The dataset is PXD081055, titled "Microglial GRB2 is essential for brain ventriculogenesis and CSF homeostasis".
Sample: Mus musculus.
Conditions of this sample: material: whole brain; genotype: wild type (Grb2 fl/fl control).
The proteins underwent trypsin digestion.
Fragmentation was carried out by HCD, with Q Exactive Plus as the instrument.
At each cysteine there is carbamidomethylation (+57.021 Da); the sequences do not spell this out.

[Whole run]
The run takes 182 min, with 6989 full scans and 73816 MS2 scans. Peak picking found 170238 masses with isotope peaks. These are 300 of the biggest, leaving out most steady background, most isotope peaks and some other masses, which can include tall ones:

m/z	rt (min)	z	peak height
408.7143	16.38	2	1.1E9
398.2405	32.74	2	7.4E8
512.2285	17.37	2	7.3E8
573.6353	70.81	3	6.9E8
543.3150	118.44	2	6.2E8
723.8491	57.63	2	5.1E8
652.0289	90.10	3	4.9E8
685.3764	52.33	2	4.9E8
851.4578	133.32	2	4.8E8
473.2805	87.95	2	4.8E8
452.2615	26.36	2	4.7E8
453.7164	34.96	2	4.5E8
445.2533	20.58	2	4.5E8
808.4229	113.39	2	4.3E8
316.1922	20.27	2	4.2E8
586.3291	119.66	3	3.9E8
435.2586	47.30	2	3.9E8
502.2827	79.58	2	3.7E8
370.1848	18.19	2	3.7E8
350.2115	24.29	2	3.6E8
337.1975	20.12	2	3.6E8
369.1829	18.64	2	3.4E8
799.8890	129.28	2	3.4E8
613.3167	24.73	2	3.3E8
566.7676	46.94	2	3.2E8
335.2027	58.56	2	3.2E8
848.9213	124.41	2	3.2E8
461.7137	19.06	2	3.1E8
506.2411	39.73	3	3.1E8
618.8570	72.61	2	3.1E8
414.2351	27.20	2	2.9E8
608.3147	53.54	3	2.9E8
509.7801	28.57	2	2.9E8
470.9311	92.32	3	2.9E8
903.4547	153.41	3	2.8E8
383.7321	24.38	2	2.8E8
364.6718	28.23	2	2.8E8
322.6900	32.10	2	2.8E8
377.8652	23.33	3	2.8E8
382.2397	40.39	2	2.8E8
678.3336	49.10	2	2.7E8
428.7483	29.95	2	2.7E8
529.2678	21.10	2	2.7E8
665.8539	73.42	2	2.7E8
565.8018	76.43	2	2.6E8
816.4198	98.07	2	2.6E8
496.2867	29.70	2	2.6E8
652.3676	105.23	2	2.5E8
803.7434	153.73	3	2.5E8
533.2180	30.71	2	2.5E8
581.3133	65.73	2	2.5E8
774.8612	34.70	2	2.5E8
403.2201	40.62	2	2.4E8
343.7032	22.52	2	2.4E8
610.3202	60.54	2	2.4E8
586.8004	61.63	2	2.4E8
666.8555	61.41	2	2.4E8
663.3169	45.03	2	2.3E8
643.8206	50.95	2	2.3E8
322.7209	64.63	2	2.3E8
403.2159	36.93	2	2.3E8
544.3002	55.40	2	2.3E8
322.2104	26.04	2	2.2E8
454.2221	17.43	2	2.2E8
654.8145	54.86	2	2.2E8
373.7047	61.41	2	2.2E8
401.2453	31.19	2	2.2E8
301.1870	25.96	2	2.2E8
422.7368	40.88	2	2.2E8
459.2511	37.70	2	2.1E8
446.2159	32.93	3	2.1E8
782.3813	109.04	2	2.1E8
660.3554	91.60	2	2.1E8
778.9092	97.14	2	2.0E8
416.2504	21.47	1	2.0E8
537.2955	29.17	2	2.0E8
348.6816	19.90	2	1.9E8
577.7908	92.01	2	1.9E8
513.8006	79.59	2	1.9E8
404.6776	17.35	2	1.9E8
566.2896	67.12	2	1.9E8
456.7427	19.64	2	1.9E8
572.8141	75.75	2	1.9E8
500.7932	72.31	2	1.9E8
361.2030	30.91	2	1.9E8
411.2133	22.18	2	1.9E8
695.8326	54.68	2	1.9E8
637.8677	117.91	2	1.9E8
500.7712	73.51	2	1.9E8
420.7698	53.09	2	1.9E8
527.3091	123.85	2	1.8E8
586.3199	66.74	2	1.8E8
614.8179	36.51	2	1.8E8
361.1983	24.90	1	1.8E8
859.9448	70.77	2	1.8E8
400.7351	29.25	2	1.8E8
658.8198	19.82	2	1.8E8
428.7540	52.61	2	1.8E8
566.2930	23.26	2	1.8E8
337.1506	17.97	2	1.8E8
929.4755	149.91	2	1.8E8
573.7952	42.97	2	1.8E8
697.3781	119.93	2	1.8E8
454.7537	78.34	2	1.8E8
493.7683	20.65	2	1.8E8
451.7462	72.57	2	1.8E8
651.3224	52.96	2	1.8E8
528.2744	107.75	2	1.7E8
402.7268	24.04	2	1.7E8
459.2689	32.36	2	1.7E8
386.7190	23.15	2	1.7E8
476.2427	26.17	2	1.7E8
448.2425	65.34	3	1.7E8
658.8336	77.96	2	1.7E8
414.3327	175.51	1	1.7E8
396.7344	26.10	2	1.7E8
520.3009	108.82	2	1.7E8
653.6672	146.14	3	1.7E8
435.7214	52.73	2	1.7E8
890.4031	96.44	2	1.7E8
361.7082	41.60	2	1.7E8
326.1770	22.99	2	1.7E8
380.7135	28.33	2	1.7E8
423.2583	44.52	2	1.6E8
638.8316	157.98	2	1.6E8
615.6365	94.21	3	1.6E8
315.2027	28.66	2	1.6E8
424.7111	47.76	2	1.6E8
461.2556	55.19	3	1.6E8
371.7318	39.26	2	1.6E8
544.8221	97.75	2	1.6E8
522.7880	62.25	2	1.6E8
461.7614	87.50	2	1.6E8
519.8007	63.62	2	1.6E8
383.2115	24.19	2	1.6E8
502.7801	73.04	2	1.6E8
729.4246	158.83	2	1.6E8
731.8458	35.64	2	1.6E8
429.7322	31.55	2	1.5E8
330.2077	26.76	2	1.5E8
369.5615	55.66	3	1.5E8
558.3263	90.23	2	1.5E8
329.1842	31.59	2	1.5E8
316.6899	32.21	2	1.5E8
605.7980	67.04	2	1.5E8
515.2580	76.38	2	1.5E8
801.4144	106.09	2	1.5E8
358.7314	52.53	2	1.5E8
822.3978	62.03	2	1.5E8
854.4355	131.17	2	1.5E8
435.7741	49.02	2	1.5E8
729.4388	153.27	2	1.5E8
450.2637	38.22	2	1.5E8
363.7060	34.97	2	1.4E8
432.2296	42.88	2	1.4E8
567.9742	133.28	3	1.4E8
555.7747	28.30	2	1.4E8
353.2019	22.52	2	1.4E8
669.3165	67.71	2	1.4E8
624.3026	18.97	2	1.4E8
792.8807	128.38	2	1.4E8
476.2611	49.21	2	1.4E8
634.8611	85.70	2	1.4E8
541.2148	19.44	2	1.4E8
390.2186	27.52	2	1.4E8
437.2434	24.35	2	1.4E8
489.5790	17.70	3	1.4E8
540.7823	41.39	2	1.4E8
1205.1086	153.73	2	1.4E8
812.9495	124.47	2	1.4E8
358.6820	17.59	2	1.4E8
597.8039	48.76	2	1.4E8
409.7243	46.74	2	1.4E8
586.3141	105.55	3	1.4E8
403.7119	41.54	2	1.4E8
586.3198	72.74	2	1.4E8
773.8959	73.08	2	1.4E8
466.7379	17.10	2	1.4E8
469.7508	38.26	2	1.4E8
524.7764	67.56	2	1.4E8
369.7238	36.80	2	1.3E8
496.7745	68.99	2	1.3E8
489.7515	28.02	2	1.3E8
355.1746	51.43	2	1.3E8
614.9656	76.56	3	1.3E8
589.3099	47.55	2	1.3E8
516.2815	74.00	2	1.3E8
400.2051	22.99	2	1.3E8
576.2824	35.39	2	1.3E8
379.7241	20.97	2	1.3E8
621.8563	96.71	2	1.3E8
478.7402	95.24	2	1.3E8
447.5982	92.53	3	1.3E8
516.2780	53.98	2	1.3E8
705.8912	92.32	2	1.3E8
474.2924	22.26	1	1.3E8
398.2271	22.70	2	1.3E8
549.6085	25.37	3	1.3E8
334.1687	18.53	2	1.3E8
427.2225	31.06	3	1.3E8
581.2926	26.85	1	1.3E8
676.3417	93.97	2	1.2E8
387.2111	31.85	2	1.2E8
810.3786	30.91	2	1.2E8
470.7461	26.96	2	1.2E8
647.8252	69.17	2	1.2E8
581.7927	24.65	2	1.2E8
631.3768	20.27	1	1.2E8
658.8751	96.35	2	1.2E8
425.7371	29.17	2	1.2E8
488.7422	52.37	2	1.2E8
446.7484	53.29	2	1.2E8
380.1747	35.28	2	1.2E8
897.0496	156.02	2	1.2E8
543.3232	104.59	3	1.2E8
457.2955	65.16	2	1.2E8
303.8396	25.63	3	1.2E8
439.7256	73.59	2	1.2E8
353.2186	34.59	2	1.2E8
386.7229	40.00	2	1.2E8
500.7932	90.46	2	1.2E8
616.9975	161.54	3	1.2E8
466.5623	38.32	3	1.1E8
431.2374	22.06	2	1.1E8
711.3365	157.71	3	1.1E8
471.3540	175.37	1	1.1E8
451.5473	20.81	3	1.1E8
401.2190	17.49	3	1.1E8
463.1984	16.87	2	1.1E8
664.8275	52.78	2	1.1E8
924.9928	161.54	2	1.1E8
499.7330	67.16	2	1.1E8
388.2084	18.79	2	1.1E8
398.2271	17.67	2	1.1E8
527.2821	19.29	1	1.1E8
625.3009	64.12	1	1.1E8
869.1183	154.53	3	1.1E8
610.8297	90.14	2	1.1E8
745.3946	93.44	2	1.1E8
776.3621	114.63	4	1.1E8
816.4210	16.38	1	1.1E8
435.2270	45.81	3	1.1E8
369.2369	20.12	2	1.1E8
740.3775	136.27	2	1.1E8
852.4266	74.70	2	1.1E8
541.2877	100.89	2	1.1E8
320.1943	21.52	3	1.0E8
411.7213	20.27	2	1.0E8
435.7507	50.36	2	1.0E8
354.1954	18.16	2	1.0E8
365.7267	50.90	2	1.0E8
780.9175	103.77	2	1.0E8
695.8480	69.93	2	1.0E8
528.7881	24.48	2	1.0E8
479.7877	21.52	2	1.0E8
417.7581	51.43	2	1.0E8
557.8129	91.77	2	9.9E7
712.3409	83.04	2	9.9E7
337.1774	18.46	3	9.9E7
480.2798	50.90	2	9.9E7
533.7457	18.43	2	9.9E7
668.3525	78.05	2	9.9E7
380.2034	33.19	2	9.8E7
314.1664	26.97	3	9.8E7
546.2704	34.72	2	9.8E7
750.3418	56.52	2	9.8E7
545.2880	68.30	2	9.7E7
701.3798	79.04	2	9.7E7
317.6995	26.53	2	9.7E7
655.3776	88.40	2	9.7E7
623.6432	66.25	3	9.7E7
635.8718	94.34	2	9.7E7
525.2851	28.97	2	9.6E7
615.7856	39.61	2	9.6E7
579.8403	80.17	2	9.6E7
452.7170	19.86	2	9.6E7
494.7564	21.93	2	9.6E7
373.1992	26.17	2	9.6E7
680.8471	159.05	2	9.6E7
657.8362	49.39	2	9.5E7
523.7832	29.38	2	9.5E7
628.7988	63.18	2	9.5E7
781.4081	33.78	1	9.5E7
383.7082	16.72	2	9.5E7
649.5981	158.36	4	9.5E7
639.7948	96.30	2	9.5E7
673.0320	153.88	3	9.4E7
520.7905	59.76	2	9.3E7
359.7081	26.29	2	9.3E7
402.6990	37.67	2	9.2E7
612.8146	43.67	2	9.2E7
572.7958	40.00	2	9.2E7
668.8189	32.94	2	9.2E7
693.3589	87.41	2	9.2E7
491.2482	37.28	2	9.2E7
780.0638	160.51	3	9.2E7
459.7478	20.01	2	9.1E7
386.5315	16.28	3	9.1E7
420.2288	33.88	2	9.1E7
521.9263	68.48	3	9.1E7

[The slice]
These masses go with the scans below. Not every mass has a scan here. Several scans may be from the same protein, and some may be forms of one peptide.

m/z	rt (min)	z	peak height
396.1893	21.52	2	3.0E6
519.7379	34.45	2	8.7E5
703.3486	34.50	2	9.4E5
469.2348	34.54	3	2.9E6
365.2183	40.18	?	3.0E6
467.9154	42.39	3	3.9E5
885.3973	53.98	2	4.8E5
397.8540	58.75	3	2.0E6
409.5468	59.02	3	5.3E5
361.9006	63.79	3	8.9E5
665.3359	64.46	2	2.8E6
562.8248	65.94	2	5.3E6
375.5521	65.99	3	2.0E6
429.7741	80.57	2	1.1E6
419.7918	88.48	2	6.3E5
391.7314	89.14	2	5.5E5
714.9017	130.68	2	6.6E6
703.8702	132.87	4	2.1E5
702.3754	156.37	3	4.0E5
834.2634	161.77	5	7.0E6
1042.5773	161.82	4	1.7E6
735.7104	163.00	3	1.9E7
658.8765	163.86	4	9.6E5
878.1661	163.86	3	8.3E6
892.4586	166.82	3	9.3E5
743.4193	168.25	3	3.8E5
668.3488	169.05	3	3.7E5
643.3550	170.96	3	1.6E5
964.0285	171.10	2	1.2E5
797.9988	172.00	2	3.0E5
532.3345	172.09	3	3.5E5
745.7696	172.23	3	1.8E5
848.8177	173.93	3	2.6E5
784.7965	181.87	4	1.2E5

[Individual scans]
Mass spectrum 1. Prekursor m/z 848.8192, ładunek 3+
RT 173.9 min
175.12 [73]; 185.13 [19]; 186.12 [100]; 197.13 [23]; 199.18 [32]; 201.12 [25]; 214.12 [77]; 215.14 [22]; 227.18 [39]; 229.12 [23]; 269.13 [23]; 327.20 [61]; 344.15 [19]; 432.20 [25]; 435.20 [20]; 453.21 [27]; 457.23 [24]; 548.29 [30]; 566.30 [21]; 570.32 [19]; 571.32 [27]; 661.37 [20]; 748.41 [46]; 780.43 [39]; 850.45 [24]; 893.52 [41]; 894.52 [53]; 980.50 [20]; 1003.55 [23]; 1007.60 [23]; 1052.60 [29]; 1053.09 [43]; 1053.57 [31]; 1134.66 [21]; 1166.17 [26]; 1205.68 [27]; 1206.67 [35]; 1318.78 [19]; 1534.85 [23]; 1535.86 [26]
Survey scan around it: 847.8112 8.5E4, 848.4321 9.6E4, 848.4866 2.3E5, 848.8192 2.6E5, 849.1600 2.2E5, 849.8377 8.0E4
Assignment: NVLIVEDIIDTGKTMQTLLSLVK as its M+1 isotope - 40%; alternatively NVLIVEDIIDTGKTMQ[Deamidated]TLLSLVK - 20%; alternatively another sequence or form - 40%
Deamidation and a 13C precursor both add about 1 Da.
From: Hypoxanthine-guanine phosphoribosyltransferase (Hprt1, P00493), if the peptide is right
Matched peaks for the leading candidate: y12 = 1318.78 | y14 = 1534.85 | y19++ = 1052.60 | b2 = 214.12 | b3 = 327.20 | y4-NH3++ = 215.14 | y22-NH3++ = 1206.67 | a2 = 186.12 | internal VED = 344.15 | internal IVED = 457.23 | y14 13C = 1535.86

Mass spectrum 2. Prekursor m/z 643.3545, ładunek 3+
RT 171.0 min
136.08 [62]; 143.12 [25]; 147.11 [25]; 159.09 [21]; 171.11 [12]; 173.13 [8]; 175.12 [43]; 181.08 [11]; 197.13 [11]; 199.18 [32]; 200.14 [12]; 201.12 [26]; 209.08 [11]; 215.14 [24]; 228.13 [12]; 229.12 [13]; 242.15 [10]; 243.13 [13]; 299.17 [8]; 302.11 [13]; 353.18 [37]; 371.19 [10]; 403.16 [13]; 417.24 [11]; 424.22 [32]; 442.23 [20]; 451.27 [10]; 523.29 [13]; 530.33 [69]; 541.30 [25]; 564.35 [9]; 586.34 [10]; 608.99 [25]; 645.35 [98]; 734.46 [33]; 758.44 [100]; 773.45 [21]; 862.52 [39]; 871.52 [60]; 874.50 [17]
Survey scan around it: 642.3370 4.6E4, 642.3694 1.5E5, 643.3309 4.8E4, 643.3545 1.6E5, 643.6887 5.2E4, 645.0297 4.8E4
Assignment: ELQAVTWDILLDIIER as its M+1 isotope - 99%
From: Tuberin (Tsc2, Q61037)
Matched peaks: y1 = 175.12 | y3 = 417.24 | y4 = 530.33 | y5 = 645.35 | y6 = 758.44 | y7 = 871.52 | b2 = 243.13 | b3 = 371.19 | b4 = 442.23 | b5 = 541.30 | b3-H2O = 353.18 | b4-H2O = 424.22 | b5-H2O = 523.29 | a2 = 215.14 | internal AV-CO = 143.12 | internal AV = 171.11 | internal VT-CO = 173.13 | internal VT = 201.12 | internal DI = 229.12 | internal LQ = 242.15 | internal QAV = 299.17 | internal WD = 302.11 | internal TWD = 403.16 | imm. W = 159.09

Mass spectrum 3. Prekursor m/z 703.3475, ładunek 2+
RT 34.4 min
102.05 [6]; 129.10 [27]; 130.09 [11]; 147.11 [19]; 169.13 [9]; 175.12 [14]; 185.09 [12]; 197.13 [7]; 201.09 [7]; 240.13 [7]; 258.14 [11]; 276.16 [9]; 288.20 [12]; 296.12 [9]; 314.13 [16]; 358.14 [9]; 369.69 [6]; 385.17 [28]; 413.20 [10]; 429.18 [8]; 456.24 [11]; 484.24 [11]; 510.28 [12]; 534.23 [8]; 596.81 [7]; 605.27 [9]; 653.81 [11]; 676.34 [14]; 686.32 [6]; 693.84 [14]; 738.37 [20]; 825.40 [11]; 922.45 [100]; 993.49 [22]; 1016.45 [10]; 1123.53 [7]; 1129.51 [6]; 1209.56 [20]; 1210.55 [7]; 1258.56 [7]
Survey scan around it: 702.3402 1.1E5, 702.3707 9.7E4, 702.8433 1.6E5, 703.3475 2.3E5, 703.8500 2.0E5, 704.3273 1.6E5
Assignment: VPSEAPSPMPTHR - 99%
From: Sodium-dependent neutral amino acid transporter SLC6A17 (Slc6a17, Q8BJI1)
Matched peaks: y1 = 175.12 | y4 = 510.28 | y6 = 738.37 | y6++ = 369.69 | y7 = 825.40 | y8 = 922.45 | y11 = 1209.56 | y12++ = 653.81 | b2 = 197.13 | b4 = 413.20 | b5 = 484.24 | a2 = 169.13 | a5 = 456.24 | internal PS = 185.09 | internal EA = 201.09 | internal PSE-H2O = 296.12 | internal PSE = 314.13 | internal PSEA = 385.17 | imm. E = 102.05

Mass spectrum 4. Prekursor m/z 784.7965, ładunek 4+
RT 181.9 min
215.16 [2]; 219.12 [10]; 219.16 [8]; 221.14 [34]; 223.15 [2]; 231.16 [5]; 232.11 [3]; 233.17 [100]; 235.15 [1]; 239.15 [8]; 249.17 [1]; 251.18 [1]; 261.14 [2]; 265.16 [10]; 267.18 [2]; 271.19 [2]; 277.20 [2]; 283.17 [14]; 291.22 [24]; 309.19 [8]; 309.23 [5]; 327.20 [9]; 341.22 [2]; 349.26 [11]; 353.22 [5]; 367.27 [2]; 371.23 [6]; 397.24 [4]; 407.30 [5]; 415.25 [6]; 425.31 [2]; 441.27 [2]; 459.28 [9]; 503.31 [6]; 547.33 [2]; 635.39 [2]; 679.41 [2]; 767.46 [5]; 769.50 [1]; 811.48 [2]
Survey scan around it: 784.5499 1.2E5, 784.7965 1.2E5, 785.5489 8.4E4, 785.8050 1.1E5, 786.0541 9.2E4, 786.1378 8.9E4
Assignment: no confident match

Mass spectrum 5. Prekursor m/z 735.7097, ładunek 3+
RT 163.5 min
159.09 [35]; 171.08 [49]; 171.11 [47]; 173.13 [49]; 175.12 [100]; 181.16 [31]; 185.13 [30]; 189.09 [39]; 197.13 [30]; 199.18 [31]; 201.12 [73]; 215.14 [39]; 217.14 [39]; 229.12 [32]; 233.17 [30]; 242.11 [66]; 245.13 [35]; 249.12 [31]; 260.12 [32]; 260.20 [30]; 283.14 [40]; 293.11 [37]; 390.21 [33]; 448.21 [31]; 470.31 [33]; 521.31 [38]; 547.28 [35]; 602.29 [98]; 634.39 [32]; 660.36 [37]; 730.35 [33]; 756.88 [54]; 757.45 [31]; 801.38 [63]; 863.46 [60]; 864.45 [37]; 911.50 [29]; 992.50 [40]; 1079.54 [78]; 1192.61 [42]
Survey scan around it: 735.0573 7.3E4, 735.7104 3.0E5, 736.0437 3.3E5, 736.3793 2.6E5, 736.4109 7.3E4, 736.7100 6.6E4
Assignment: MLIGMVDVIFADVAQPDQSR - 90%
From: RNA 2'-O-methyltransferase FBLL1 (Fbll1, Q80WS3)
Matched peaks: y1 = 175.12 | y3 = 390.21 | y5 = 602.29 | y6 = 730.35 | y7 = 801.38 | b2 = 245.13 | a2 = 217.14
Another precursor seems to contribute: STAISLFYELSENDLNFIK [z=3] - b2 = 189.09 | b3 = 260.12 | y2 = 260.20 | y4 = 521.31 | y5 = 634.39 | y7 = 863.46 | y8 = 992.50 | y9 = 1079.54 | y10 = 1192.61

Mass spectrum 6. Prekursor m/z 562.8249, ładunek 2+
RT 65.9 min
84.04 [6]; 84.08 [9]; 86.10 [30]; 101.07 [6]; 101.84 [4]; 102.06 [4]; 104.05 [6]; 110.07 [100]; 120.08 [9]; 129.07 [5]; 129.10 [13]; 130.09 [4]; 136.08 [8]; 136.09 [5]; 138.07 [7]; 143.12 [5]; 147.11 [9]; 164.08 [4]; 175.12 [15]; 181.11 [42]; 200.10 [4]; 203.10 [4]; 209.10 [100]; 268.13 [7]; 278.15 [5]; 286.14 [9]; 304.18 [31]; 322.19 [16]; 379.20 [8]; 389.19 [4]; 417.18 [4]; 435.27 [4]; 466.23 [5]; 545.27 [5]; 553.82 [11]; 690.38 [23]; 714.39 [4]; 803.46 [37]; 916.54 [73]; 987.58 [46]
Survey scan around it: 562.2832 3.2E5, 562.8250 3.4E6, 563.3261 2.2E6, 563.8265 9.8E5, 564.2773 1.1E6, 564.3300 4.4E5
Assignment: HALLETALTR - 99%
From: Sideroflexin-5 (Sfxn5, Q925N0)
Matched peaks: y1 = 175.12 | y6 = 690.38 | y7 = 803.46 | y8 = 916.54 | y9 = 987.58 | b2 = 209.10 | b3 = 322.19 | b4 = 435.27 | b3-H2O = 304.18 | a2 = 181.11 | parent-H2O++ = 553.82 | imm. E-H2O = 84.04 | imm. L/I = 86.10 | imm. E = 102.06 | imm. H = 110.07

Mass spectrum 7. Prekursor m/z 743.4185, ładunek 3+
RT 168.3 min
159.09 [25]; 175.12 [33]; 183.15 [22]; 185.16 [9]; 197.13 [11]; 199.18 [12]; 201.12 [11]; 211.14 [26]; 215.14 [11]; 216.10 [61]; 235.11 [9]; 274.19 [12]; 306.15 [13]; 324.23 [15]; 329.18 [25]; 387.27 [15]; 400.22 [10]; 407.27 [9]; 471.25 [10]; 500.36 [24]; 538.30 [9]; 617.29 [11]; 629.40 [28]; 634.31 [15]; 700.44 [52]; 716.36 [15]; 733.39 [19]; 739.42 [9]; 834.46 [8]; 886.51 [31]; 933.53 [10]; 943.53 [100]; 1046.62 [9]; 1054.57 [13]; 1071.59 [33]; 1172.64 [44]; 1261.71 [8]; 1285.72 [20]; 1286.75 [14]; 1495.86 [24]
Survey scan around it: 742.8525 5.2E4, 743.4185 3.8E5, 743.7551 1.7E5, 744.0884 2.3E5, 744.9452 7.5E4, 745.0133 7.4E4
Assignment: TNLAAYVPLLTQGWAEILVR - 99%
From: Tuberin (Tsc2, Q61037)
Matched peaks: y1 = 175.12 | y2 = 274.19 | y3 = 387.27 | y4 = 500.36 | y5 = 629.40 | y6 = 700.44 | y7 = 886.51 | y9 = 1071.59 | y10 = 1172.64 | y13 = 1495.86 | b2 = 216.10 | b3 = 329.18 | b4 = 400.22 | b5 = 471.25 | b6 = 634.31 | b7 = 733.39 | b9 = 943.53 | b12 = 1285.72 | y9-NH3 = 1054.57 | y13-H2O++ = 739.42 | b6-NH3 = 617.29 | b7-NH3 = 716.36 | internal PL-CO = 183.15 | internal VP = 197.13 | internal PL = 211.14 | internal LT = 215.14 | internal AY = 235.11 | internal AAY = 306.15 | internal PLL = 324.23 | imm. W = 159.09

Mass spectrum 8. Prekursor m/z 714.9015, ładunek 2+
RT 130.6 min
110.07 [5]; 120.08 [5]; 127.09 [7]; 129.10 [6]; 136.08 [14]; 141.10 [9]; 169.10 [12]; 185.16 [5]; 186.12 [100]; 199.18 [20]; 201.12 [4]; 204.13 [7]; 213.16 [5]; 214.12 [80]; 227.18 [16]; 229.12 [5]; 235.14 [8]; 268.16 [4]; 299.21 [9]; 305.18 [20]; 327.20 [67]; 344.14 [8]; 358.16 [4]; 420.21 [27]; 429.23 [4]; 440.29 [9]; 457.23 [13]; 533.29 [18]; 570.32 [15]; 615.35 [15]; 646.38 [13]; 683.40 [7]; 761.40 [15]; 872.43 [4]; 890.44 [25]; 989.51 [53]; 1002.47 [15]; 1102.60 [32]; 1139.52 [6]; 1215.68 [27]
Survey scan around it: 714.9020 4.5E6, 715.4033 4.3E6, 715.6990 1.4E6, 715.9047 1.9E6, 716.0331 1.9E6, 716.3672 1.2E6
Assignment: NVLIVEDIIDTGK - 99%
From: Hypoxanthine-guanine phosphoribosyltransferase (Hprt1, P00493)
Matched peaks: y2 = 204.13 | y3 = 305.18 | y4 = 420.21 | y5 = 533.29 | y6 = 646.38 | y7 = 761.40 | y8 = 890.44 | y9 = 989.51 | y10 = 1102.60 | y11 = 1215.68 | b2 = 214.12 | b3 = 327.20 | b4 = 440.29 | y1-H2O = 129.10 | y8-H2O = 872.43 | a2 = 186.12 | a3 = 299.21 | internal VL-CO = 185.16 | internal LI-CO = 199.18 | internal VE-CO = 201.12 | internal VL = 213.16 | internal LI = 227.18 | internal VE = 229.12 | internal VED = 344.14 | internal EDI = 358.16 | internal IVED = 457.23

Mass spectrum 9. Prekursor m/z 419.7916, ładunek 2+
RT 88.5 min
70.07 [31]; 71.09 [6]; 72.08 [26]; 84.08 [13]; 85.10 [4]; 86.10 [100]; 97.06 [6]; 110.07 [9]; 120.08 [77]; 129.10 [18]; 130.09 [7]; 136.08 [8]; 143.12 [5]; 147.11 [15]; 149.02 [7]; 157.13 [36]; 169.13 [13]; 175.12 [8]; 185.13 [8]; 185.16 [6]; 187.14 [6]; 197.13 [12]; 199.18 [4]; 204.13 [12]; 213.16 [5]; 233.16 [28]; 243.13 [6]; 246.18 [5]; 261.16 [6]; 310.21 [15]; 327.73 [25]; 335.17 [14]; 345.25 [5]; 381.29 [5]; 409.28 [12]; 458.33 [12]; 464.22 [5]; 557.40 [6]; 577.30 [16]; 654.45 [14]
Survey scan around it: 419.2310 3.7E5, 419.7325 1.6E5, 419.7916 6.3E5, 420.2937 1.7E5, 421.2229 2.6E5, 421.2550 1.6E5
Assignment: ALPVLVVK - 99%
From: Tuberin (Tsc2, Q61037)
Matched peaks: y1 = 147.11 | y2 = 246.18 | y3 = 345.25 | y4 = 458.33 | y5 = 557.40 | y6 = 654.45 | y6++ = 327.73 | b2 = 185.13 | y1-H2O = 129.10 | y1-NH3 = 130.09 | a2 = 157.13 | internal PV-CO = 169.13 | internal VL-CO = 185.16 | internal PV = 197.13 | internal VL = 213.16 | internal LPV = 310.21 | internal PVLV = 409.28 | imm. P = 70.07 | imm. V = 72.08 | imm. K-NH3 = 84.08 | imm. L/I = 86.10

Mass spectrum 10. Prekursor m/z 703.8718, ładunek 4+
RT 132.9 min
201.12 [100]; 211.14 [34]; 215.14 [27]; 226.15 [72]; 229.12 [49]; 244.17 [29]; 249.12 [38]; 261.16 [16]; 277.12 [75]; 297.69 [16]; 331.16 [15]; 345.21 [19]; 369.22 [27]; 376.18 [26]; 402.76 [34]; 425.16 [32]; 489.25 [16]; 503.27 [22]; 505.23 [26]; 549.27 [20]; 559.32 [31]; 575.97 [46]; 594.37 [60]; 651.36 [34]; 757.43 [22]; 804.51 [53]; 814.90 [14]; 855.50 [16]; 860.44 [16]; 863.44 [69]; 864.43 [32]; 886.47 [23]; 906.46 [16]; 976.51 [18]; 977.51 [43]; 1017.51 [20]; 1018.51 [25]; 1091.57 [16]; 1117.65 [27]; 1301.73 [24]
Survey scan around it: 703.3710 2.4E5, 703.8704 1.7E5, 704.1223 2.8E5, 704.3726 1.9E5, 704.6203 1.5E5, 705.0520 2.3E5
Assignment: DIFEFPLPKPPDDPSPSEPLPKPPR - 90%
From: Ankyrin repeat domain 34A (Ankrd34a, B2RW11)
Matched peaks: y3 = 369.22 | y5 = 594.37 | y5++ = 297.69 | y7 = 804.51 | y7++ = 402.76 | y10 = 1117.65 | y10++ = 559.32 | y12 = 1301.73 | y12++ = 651.36 | y15++ = 814.90 | y16++ = 863.44 | y16+++ = 575.97 | b2 = 229.12 | b3 = 376.18 | b4 = 505.23 | a2 = 201.12 | internal PL = 211.14 | internal PK = 226.15 | internal FE-CO = 249.12 | internal IF = 261.16 | internal FE = 277.12 | internal PPDD = 425.16

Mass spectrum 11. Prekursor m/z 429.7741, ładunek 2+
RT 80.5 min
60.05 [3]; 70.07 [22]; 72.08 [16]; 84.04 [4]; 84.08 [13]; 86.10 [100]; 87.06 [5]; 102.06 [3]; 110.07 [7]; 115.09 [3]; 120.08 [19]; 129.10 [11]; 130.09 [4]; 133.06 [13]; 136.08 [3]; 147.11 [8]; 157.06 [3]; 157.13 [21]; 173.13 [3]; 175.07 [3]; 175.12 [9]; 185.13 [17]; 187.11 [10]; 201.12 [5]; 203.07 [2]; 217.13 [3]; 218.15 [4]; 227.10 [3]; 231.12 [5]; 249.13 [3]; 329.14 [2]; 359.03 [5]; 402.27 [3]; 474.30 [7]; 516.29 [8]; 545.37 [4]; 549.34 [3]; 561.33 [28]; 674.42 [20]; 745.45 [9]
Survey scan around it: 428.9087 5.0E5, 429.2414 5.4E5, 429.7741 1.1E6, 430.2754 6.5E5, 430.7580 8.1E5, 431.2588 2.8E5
Assignment: LAISSIVR - 99%
From: Phosphatidate cytidylyltransferase, mitochondrial (Tamm41, Q3TUH1)
Matched peaks: y1 = 175.12 | y4 = 474.30 | y5 = 561.33 | y6 = 674.42 | y7 = 745.45 | b2 = 185.13 | a2 = 157.13 | internal SS-H2O = 157.06 | internal IS-CO = 173.13 | internal SS = 175.07 | internal IS = 201.12 | imm. S = 60.05 | imm. V = 72.08 | imm. L/I = 86.10

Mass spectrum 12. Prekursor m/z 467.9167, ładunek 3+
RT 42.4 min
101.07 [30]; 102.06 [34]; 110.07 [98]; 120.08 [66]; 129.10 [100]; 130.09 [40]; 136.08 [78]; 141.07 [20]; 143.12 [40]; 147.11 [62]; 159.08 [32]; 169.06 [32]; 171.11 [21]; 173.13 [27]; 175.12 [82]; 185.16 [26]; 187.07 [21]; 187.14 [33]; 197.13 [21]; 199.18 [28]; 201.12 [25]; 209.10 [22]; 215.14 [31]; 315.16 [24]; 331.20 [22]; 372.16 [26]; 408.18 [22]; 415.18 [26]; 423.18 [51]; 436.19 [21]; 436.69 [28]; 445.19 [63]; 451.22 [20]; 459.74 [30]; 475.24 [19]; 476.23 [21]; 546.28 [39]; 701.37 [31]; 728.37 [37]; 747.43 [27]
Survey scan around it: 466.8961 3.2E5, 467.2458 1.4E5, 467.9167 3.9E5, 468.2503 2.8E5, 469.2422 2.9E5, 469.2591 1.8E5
Assignment: TLKETQPWSSPK - 90%
From: Neurofibromin (Nf1, Q04690)
Matched peaks: y1 = 147.11 | y3 = 331.20 | b2 = 215.14 | b6 = 701.37 | y1-H2O = 129.10 | y1-NH3 = 130.09 | b2-H2O = 197.13 | a2 = 187.14 | imm. Q = 101.07 | imm. E = 102.06

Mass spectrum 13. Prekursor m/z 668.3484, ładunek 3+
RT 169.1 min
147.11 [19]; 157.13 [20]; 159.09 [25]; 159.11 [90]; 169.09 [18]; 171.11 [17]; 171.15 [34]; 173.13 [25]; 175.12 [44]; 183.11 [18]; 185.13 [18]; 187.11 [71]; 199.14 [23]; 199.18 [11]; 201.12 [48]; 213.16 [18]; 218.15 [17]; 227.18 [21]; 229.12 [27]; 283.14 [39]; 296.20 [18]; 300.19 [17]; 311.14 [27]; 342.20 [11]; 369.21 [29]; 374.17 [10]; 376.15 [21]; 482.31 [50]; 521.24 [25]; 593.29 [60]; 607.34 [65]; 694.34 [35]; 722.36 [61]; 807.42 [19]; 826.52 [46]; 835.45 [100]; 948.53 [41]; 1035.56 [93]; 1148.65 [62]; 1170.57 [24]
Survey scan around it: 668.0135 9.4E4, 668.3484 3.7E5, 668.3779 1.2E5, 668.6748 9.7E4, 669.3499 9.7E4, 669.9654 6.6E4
Assignment: EVYFMAIIDILTPYDAK as its M+1 isotope - 90%
From: Phosphatidylinositol 5-phosphate 4-kinase type-2 beta (Pip4k2b, Q80XI4)
Matched peaks: y1 = 147.11 | y2 = 218.15 | y5 = 593.29 | y6 = 694.34 | y7 = 807.42 | b2 = 229.12 | b3-H2O = 374.17 | b4-H2O = 521.24 | a2 = 201.12

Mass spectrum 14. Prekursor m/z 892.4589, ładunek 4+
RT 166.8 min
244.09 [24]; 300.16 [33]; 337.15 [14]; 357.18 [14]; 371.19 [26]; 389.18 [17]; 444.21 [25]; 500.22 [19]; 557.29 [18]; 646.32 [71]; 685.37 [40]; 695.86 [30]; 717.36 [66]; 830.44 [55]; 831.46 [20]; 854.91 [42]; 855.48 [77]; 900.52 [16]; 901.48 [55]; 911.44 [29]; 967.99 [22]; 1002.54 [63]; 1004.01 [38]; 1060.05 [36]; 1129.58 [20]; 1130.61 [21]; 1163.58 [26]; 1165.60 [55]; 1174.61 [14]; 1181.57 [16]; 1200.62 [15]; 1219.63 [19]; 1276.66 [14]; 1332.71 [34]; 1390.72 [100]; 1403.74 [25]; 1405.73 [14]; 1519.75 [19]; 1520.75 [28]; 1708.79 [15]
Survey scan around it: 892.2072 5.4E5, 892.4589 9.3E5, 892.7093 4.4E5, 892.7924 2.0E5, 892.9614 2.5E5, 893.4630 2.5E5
Assignment: LDAAIENIEHLLASENQAIEPQYFGLSYLFR as its M+2 isotope - 85%; alternatively another sequence or form - 15%
From: Leucine-rich PPR motif-containing protein, mitochondrial (Lrpprc, Q6PB66)
Matched peaks: y5 = 685.37 | y7 = 855.48 | y8 = 1002.54 | y9 = 1165.60 | y11 = 1390.72 | y11++ = 695.86 | y12 = 1519.75 | b3 = 300.16 | b4 = 371.19 | b11 = 1219.63 | b12 = 1332.71 | b13 = 1403.74 | internal EN = 244.09 | internal IEN = 357.18 | internal PQY = 389.18 | y12 13C = 1520.75

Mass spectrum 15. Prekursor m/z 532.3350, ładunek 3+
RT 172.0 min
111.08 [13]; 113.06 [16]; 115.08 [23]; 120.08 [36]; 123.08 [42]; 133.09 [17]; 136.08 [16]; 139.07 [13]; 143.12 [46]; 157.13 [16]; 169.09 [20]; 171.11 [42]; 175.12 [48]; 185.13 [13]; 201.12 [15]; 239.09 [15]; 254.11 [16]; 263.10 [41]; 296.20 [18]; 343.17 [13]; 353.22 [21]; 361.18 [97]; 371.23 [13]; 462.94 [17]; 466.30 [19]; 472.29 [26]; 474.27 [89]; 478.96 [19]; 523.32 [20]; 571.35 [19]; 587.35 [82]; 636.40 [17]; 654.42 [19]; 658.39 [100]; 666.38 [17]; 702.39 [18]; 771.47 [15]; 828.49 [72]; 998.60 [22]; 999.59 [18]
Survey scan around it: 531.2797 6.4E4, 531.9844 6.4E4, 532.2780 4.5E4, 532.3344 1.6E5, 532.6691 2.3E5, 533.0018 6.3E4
Assignment: VALSLLGIGLALLGER - 99%
From: Serum paraoxonase/arylesterase 2 (Pon2, Q62086)
Matched peaks: y1 = 175.12 | y3 = 361.18 | y4 = 474.27 | y5 = 587.35 | y6 = 658.39 | y7 = 771.47 | y8 = 828.49 | y10 = 998.60 | b2 = 171.11 | b4 = 371.23 | b7 = 654.42 | y3-H2O = 343.17 | b4-H2O = 353.22 | b5-H2O = 466.30 | b7-H2O = 636.40 | a2 = 143.12 | internal AL-CO = 157.13 | internal AL = 185.13 | internal LS = 201.12

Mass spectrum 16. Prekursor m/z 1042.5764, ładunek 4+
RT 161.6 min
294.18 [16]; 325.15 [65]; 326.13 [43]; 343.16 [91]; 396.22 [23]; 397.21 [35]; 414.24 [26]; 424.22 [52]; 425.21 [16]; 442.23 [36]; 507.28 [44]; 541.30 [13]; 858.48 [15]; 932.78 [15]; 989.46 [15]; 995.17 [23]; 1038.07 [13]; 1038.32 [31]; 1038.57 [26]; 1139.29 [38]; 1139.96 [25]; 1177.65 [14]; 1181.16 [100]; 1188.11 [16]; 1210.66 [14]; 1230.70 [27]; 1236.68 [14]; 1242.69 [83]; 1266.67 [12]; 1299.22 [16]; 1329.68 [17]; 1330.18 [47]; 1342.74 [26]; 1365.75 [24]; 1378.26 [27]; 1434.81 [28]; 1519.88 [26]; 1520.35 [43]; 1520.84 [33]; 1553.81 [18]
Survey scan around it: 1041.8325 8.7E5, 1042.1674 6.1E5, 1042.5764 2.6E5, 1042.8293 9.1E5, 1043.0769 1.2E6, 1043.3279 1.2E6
Assignment: QVDVPTLTGAFGILASHVPTLQVLRPGLVVVHTEDGTTTK - 90%
From: ATP synthase F(1) complex subunit delta, mitochondrial (Atp5f1d, Q9D3D9)
Matched peaks: y5 = 507.28 | y9 = 989.46 | y15 = 1553.81 | y22++ = 1181.16 | y23++ = 1230.70 | y24++ = 1299.22 | y25++ = 1342.74 | y26++ = 1378.26 | y27++ = 1434.81 | y36+++ = 1242.69 | b3 = 343.16 | b4 = 442.23 | b3-H2O = 325.15 | b3-NH3 = 326.13 | b4-H2O = 424.22 | a4 = 414.24 | parent-H2O++++ = 1038.07 | parent-NH3++++ = 1038.32 | internal PTLTGA = 541.30 | parent-NH3++++ 13C = 1038.57

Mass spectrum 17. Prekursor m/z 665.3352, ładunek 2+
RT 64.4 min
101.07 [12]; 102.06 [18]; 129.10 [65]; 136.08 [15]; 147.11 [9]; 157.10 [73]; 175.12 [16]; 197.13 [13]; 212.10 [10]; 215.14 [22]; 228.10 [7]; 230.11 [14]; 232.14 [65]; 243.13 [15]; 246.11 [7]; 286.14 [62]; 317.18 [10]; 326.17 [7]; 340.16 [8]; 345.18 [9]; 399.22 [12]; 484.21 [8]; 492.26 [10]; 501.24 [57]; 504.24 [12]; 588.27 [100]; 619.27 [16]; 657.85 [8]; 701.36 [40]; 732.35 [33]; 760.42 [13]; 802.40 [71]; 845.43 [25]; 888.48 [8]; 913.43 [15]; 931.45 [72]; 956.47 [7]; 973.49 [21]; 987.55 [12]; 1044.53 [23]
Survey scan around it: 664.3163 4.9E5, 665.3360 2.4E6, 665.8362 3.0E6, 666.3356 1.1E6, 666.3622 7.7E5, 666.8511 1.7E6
Assignment: GVEIETISPGDGR - 99%
From: Peptidyl-prolyl cis-trans isomerase FKBP1B (Fkbp1b, Q9Z2I2)
Matched peaks: y1 = 175.12 | y2 = 232.14 | y5 = 501.24 | y6 = 588.27 | y7 = 701.36 | y8 = 802.40 | y9 = 931.45 | y10 = 1044.53 | b2 = 157.10 | b3 = 286.14 | b4 = 399.22 | y5-NH3 = 484.21 | y9-H2O = 913.43 | a2 = 129.10 | internal TI-H2O = 197.13 | internal TI = 215.14 | internal EI = 243.13 | imm. E = 102.06
Another precursor seems to contribute: GATQQILDEAER [z=2] - b3 = 230.11 | y4 = 504.24 | y5 = 619.27 | y6 = 732.35 | y7 = 845.43 | b9 = 956.47 | y8 = 973.49

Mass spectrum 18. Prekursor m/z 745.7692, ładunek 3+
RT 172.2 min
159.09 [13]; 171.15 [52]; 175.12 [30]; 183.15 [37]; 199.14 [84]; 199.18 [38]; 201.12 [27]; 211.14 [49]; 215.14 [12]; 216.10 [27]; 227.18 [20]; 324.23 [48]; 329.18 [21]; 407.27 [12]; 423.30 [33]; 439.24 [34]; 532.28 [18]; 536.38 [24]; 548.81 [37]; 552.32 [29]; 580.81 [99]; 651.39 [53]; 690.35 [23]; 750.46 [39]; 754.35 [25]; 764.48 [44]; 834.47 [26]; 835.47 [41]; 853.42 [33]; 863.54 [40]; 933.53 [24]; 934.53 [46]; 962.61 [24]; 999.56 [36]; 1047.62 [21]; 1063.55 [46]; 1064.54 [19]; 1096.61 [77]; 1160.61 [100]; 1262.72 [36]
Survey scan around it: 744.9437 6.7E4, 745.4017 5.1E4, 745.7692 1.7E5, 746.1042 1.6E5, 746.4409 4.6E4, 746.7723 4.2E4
Assignment: VVLPMPILVLPPIVMSM[Oxidation]LEK - 50%; alternatively VVLPMPILVLPPIVM[Oxidation]SMLEK - 40%
These differ only in where the modification sits.
From: Sideroflexin-5 (Sfxn5, Q925N0)
Matched peaks for the leading candidate: y6 = 754.35 | y7 = 853.42 | y9 = 1063.55 | y9++ = 532.28 | y10 = 1160.61 | y10++ = 580.81 | b2 = 199.14 | b7 = 750.46 | b8 = 863.54 | b9 = 962.61 | y6-CH4SO = 690.35 | y9-CH4SO = 999.56 | y10-CH4SO = 1096.61 | y10-CH4SO++ = 548.81 | a2 = 171.15 | internal PIL = 324.23 | internal VLPP = 407.27 | internal PILV = 423.30 | internal LPMP = 439.24 | internal PILVL = 536.38 | internal PMPIL = 552.32 | internal PMPILV = 651.39

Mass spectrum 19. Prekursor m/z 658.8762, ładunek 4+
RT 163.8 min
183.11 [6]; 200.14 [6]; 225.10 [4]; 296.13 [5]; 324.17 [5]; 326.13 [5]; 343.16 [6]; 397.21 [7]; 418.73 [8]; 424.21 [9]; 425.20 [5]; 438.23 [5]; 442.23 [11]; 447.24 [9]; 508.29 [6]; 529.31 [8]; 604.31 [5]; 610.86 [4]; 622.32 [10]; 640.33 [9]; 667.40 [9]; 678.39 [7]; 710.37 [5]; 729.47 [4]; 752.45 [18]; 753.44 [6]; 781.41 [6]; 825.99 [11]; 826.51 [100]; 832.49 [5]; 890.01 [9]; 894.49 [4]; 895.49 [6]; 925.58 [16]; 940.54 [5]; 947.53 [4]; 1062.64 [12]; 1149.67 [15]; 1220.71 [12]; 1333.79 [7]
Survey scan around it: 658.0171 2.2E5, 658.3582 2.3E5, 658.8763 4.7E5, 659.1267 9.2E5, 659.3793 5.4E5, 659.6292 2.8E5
Compared with scan 16, this peptide measures about 1534.80 Da lighter. Recurring here: that scan's b3 and b4. Shifted by that mass, divided by the ion's charge: scan 16's y26++ to 610.86 (y11++ here), y27++ to 667.40 (y12++ here).
Assignment: QVDVPTLTGAFGILASHVPTLQVLR - 99%
From: ATP synthase F(1) complex subunit delta, mitochondrial (Atp5f1d, Q9D3D9)
Matched peaks: y6 = 729.47 | y7 = 826.51 | y8 = 925.58 | y9 = 1062.64 | y10 = 1149.67 | y11 = 1220.71 | y11++ = 610.86 | y12 = 1333.79 | y12++ = 667.40 | y14++ = 752.45 | y15++ = 825.99 | y17++ = 890.01 | y18++ = 940.54 | b3 = 343.16 | b4 = 442.23 | b6 = 640.33 | b3-NH3 = 326.13 | b4-H2O = 424.21 | b4-NH3 = 425.20 | b6-H2O = 622.32 | a2 = 200.14 | internal SH = 225.10 | internal ASH = 296.13 | internal SHV = 324.17

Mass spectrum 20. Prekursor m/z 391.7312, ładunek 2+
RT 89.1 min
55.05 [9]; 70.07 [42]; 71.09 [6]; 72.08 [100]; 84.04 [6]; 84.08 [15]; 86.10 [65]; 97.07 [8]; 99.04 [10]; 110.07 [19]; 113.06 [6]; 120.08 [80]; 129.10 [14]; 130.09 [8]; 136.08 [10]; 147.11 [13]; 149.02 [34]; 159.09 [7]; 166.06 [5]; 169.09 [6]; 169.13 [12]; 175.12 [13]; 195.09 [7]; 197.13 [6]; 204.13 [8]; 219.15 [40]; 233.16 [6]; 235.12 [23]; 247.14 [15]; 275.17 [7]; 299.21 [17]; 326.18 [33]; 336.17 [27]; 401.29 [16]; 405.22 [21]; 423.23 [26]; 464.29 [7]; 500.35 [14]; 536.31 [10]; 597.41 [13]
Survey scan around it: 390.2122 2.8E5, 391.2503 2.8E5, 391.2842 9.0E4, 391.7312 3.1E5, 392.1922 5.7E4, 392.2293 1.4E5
Assignment: VFIPHGL - 35%; alternatively another sequence or form - 65%
From: Hypoxanthine-guanine phosphoribosyltransferase (Hprt1, P00493), if the peptide is right
Matched peaks: y3 = 326.18 | y4 = 423.23 | y5 = 536.31 | b2 = 247.14 | y4-H2O = 405.22 | a2 = 219.15 | internal HG = 195.09 | internal PH = 235.12 | imm. P = 70.07 | imm. V = 72.08 | imm. L/I = 86.10 | imm. H = 110.07 | imm. F = 120.08

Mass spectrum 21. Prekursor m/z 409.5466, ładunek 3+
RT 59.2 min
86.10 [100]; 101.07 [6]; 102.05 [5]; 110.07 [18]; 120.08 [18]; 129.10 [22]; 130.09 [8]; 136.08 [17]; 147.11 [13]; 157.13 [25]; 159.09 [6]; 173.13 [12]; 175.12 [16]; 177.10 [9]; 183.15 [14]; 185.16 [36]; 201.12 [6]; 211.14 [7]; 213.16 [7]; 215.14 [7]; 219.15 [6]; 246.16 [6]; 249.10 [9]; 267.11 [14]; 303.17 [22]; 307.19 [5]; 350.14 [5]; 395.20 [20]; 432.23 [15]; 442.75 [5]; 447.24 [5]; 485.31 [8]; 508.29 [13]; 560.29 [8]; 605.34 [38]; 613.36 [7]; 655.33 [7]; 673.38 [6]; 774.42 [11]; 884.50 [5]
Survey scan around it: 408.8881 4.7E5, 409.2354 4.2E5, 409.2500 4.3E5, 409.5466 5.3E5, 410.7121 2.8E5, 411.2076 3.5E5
Assignment: EEISLLEHEK - 60%; alternatively another sequence or form - 40%
From: Coiled-coil domain-containing protein 136 (Ccdc136, Q3TVA9), if the peptide is right
Matched peaks: y1 = 147.11 | y5 = 655.33 | y1-H2O = 129.10 | y1-NH3 = 130.09 | y3-H2O = 395.20 | a1 = 102.05 | imm. L/I = 86.10 | imm. H = 110.07

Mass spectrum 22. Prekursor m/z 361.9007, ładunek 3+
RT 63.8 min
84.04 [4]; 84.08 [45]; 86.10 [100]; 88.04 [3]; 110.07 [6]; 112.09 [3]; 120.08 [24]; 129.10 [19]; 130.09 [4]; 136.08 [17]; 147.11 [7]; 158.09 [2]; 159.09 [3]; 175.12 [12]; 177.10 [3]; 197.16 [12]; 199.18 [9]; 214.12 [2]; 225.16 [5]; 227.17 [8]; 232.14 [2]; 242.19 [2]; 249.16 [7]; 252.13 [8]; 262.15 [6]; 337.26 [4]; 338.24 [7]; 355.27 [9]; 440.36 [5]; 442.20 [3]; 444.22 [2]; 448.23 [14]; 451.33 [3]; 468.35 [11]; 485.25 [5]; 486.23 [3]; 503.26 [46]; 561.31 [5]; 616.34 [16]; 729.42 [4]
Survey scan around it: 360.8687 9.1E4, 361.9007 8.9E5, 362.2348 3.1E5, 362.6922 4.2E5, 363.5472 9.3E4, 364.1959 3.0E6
Assignment: LKILQAELR - 95%
From: Testis-expressed protein 13A (Tex13a, A2AFS9)
Matched peaks: y1 = 175.12 | y5 = 616.34 | y6 = 729.42 | b2 = 242.19 | b3 = 355.27 | b4 = 468.35 | y1-NH3 = 158.09 | b2-NH3 = 225.16 | b3-H2O = 337.26 | b3-NH3 = 338.24 | b4-NH3 = 451.33 | a4 = 440.36 | imm. E-H2O = 84.04 | imm. K-NH3 = 84.08 | imm. L/I = 86.10 | imm. R-NH3 = 112.09

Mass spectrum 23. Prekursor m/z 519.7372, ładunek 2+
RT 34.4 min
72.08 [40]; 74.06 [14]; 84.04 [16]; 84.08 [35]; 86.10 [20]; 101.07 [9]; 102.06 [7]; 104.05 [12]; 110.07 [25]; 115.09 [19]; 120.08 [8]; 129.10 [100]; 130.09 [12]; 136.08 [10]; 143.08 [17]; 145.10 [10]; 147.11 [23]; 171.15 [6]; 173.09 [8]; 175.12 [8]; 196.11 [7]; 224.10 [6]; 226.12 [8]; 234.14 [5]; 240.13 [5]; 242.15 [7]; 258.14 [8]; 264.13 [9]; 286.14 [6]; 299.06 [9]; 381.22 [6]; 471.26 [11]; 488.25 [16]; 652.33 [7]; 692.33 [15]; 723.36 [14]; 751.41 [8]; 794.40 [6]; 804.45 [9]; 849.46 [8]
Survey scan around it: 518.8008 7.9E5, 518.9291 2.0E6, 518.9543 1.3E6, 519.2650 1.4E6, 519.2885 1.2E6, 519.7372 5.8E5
Assignment: MSQGFPSER - 90%
From: Eukaryotic translation initiation factor 4 gamma 3 (Eif4g3, Q80XI3)
Matched peaks: y1 = 175.12 | y4 = 488.25 | y6 = 692.33 | imm. E-H2O = 84.04 | imm. Q = 101.07 | imm. E = 102.06 | imm. M = 104.05 | imm. F = 120.08

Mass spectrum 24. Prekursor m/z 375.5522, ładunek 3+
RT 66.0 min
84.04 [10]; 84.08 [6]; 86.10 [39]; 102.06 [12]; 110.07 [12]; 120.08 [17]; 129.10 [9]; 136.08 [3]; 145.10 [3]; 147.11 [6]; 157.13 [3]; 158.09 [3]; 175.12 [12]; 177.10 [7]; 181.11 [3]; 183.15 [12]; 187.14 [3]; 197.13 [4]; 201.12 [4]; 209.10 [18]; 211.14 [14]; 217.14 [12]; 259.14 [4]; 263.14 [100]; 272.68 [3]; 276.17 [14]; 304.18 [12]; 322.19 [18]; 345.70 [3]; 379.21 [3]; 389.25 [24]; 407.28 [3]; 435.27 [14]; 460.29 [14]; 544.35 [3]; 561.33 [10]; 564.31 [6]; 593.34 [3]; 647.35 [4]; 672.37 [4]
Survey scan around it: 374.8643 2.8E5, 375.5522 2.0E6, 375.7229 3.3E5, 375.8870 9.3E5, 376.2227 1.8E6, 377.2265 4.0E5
Same neutral mass as scan 6, in a different charge state and at about the same time. The peaks in common include that scan's b2, b3, b4 and y1.
Assignment: HALLETALTR - 99%
From: Sideroflexin-5 (Sfxn5, Q925N0)
Matched peaks: y1 = 175.12 | y2 = 276.17 | y3 = 389.25 | y4 = 460.29 | y5 = 561.33 | b2 = 209.10 | b3 = 322.19 | b4 = 435.27 | b5 = 564.31 | y1-NH3 = 158.09 | y2-NH3 = 259.14 | y6-H2O = 672.37 | b3-H2O = 304.18 | b6-H2O = 647.35 | a2 = 181.11 | a4 = 407.28 | imm. E-H2O = 84.04 | imm. L/I = 86.10 | imm. E = 102.06 | imm. H = 110.07

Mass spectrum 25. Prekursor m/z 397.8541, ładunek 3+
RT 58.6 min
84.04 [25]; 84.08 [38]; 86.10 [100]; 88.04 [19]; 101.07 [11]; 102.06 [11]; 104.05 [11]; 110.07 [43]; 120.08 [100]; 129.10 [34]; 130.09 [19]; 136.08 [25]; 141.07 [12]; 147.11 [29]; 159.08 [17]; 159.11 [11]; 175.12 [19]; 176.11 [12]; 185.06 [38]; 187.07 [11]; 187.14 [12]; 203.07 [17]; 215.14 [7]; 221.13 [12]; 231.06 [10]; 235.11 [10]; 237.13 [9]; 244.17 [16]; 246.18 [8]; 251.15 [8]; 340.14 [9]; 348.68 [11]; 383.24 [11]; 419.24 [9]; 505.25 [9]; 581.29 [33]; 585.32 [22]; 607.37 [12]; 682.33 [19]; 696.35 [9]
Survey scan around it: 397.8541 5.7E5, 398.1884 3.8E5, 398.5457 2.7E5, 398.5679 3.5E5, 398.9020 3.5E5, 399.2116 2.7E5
Assignment: DDFTQAMHVK - 99%
From: Leucine-rich PPR motif-containing protein, mitochondrial (Lrpprc, Q6PB66)
Matched peaks: y1 = 147.11 | y2 = 246.18 | y3 = 383.24 | y5 = 585.32 | b2 = 231.06 | y1-H2O = 129.10 | y1-NH3 = 130.09 | y6-NH3 = 696.35 | y6-NH3++ = 348.68 | a1 = 88.04 | a2 = 203.07 | internal AMH = 340.14 | imm. Q-NH3 = 84.04 | imm. K-NH3 = 84.08 | imm. Q = 101.07 | imm. M = 104.05 | imm. H = 110.07 | imm. F = 120.08

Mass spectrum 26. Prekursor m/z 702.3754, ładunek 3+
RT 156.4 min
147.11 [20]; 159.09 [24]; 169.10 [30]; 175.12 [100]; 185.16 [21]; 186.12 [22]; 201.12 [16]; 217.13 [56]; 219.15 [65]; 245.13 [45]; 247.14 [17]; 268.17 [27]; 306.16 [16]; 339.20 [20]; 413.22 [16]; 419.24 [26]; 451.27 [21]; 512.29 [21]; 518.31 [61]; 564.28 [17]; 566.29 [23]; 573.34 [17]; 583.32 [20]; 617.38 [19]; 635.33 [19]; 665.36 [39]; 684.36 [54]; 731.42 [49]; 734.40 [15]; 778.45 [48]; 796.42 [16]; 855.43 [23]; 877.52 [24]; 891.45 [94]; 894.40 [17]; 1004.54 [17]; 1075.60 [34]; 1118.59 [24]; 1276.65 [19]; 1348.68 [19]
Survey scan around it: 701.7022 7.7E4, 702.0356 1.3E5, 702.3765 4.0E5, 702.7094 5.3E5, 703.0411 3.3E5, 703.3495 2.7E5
Assignment: FVPFPAVASANICNVVLMR - 99%
From: Sideroflexin-5 (Sfxn5, Q925N0)
Matched peaks: y1 = 175.12 | y2 = 306.16 | y3 = 419.24 | y4 = 518.31 | y5 = 617.38 | y6 = 731.42 | y7 = 891.45 | y8 = 1004.54 | y9 = 1118.59 | y11 = 1276.65 | b2 = 247.14 | a2 = 219.15 | internal PA = 169.10 | internal PF-CO = 217.13 | internal PF = 245.13 | internal PAV = 268.17 | internal PAVA = 339.20 | internal PFPA = 413.22 | internal PFPAV = 512.29 | internal PFPAVA = 583.32

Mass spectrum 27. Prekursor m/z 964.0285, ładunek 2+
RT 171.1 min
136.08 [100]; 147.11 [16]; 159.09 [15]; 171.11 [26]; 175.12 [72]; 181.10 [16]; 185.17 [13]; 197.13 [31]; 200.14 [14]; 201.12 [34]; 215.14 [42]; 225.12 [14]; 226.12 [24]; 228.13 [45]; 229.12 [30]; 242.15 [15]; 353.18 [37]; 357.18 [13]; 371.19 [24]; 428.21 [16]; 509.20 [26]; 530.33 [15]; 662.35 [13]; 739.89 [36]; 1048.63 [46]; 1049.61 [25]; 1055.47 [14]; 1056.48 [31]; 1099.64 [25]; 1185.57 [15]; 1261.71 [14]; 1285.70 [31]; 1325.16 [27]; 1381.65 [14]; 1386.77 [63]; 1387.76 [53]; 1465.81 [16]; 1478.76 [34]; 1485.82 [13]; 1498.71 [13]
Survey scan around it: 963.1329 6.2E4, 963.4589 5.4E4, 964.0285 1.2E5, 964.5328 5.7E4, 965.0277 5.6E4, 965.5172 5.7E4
Assignment: ELQAVTWDILLDIIER - 90%
From: Tuberin (Tsc2, Q61037)
Matched peaks: y1 = 175.12 | y4 = 530.33 | y9 = 1099.64 | y10 = 1285.70 | y11 = 1386.77 | y12 = 1485.82 | b3 = 371.19 | b2-H2O = 225.12 | b3-H2O = 353.18 | a2 = 215.14 | imm. W = 159.09

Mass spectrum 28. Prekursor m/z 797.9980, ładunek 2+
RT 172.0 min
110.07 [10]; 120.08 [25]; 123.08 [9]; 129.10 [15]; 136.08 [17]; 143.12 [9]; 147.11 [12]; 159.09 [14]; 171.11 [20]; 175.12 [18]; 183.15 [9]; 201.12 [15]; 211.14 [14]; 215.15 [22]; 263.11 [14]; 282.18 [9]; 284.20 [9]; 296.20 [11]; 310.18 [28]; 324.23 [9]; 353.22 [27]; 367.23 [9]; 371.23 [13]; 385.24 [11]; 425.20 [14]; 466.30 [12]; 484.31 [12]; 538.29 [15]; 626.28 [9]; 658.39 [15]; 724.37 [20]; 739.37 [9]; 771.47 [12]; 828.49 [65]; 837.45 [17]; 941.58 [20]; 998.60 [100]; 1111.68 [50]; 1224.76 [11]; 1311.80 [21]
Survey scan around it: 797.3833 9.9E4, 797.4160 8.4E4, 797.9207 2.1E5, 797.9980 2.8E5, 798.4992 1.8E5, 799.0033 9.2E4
The same neutral mass as scan 15, at another charge and at about the same time. Recurring here: scan 15's b2, b4, y1, y6, y7, y8 and y10.
Assignment: VALSLLGIGLALLGER - 99%
From: Serum paraoxonase/arylesterase 2 (Pon2, Q62086)
Matched peaks: y1 = 175.12 | y6 = 658.39 | y7 = 771.47 | y8 = 828.49 | y9 = 941.58 | y10 = 998.60 | y11 = 1111.68 | y12 = 1224.76 | y13 = 1311.80 | b2 = 171.11 | b3 = 284.20 | b4 = 371.23 | b5 = 484.31 | b4-H2O = 353.22 | b5-H2O = 466.30 | a2 = 143.12 | internal LS = 201.12 | internal ALSL = 385.24

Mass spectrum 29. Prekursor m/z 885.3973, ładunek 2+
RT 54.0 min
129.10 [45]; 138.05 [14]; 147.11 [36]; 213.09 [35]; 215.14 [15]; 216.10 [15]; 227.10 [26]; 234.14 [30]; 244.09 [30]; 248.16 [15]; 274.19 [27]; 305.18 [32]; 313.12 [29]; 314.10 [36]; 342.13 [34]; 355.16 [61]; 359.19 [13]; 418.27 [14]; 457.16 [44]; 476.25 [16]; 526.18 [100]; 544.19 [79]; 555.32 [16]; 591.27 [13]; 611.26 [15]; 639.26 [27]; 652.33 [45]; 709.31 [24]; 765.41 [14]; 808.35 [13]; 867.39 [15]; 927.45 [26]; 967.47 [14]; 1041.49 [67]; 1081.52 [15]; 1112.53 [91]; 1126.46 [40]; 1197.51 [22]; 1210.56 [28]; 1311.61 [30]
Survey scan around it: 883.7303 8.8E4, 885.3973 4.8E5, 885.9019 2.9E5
Assignment: QDSQTENSDIFQETK - 99%
From: Thyroid hormone receptor interactor 11 (Trip11, B2RY51)
Matched peaks: y1 = 147.11 | y2 = 248.16 | y5 = 652.33 | y6 = 765.41 | y8 = 967.47 | y9 = 1081.52 | y10 = 1210.56 | y11 = 1311.61 | b2 = 244.09 | y1-H2O = 129.10 | y3-H2O = 359.19 | b3-H2O = 313.12 | b3-NH3 = 314.10 | a2 = 216.10

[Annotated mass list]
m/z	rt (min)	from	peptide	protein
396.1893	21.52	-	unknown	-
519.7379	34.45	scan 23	MSQGFPSER	Eif4g3
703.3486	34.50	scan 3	VPSEAPSPMPTHR	Slc6a17
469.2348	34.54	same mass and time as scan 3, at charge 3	VPSEAPSPMPTHR	Slc6a17
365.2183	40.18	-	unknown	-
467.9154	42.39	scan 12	TLKETQPWSSPK	Nf1
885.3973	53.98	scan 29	QDSQTENSDIFQETK	Trip11
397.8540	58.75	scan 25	DDFTQAMHVK	Lrpprc
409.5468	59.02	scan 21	EEISLLEHEK (uncertain)	Ccdc136, if the peptide is right
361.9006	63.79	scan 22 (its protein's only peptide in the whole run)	LKILQAELR	Tex13a (rests on one peptide)
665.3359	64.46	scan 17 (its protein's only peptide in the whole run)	GVEIETISPGDGR	Fkbp1b (rests on one peptide)
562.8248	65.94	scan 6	HALLETALTR	Sfxn5
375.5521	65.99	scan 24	HALLETALTR	Sfxn5
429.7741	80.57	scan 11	LAISSIVR	Tamm41
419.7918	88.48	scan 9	ALPVLVVK	Tsc2
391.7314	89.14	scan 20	VFIPHGL (only a guess)	Hprt1, if the peptide is right
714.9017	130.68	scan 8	NVLIVEDIIDTGK	Hprt1
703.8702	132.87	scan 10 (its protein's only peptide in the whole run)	DIFEFPLPKPPDDPSPSEPLPKPPR	Ankrd34a (rests on one peptide)
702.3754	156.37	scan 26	FVPFPAVASANICNVVLMR	Sfxn5
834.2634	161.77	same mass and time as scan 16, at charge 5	QVDVPTLTGAFGILASHVPTLQVLRPGLVVVHTEDGTTTK	Atp5f1d
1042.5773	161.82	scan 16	QVDVPTLTGAFGILASHVPTLQVLRPGLVVVHTEDGTTTK	Atp5f1d
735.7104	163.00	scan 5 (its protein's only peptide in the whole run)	MLIGMVDVIFADVAQPDQSR	Fbll1 (rests on one peptide)
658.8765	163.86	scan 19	QVDVPTLTGAFGILASHVPTLQVLR	Atp5f1d
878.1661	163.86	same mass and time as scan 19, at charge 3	QVDVPTLTGAFGILASHVPTLQVLR	Atp5f1d
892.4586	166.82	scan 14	LDAAIENIEHLLASENQAIEPQYFGLSYLFR as its M+2 isotope	Lrpprc
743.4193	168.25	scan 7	TNLAAYVPLLTQGWAEILVR	Tsc2
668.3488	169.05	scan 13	EVYFMAIIDILTPYDAK as its M+1 isotope	Pip4k2b
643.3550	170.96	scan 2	ELQAVTWDILLDIIER as its M+1 isotope	Tsc2
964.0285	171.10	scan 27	ELQAVTWDILLDIIER	Tsc2
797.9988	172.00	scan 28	VALSLLGIGLALLGER	Pon2
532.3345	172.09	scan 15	VALSLLGIGLALLGER	Pon2
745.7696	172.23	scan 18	VVLPMPILVLPPIVMSM[Oxidation]LEK (site uncertain)	Sfxn5
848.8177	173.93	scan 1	NVLIVEDIIDTGKTMQTLLSLVK as its M+1 isotope (only a guess)	Hprt1, if the peptide is right
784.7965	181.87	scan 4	unknown	-

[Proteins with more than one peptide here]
- Scans 2, 7, 9 and 27: 3 peptides of Tuberin (Tsc2, Q61037). These scans cover residues 352-367, 822-829 and 1181-1200 of its 1814 residues.
- Scans 6, 18, 24 and 26: 3 peptides of Sideroflexin-5 (Sfxn5, Q925N0). These scans cover residues 204-222 and 249-278 of its 342 residues.
- Scans 14 and 25: 2 peptides of Leucine-rich PPR motif-containing protein, mitochondrial (Lrpprc, Q6PB66). These scans cover residues 1080-1089 and 1191-1221 of its 1392 residues.
- Scans 16 and 19: 2 peptides of ATP synthase F(1) complex subunit delta, mitochondrial (Atp5f1d, Q9D3D9). These scans cover residues 57-96 of its 168 residues.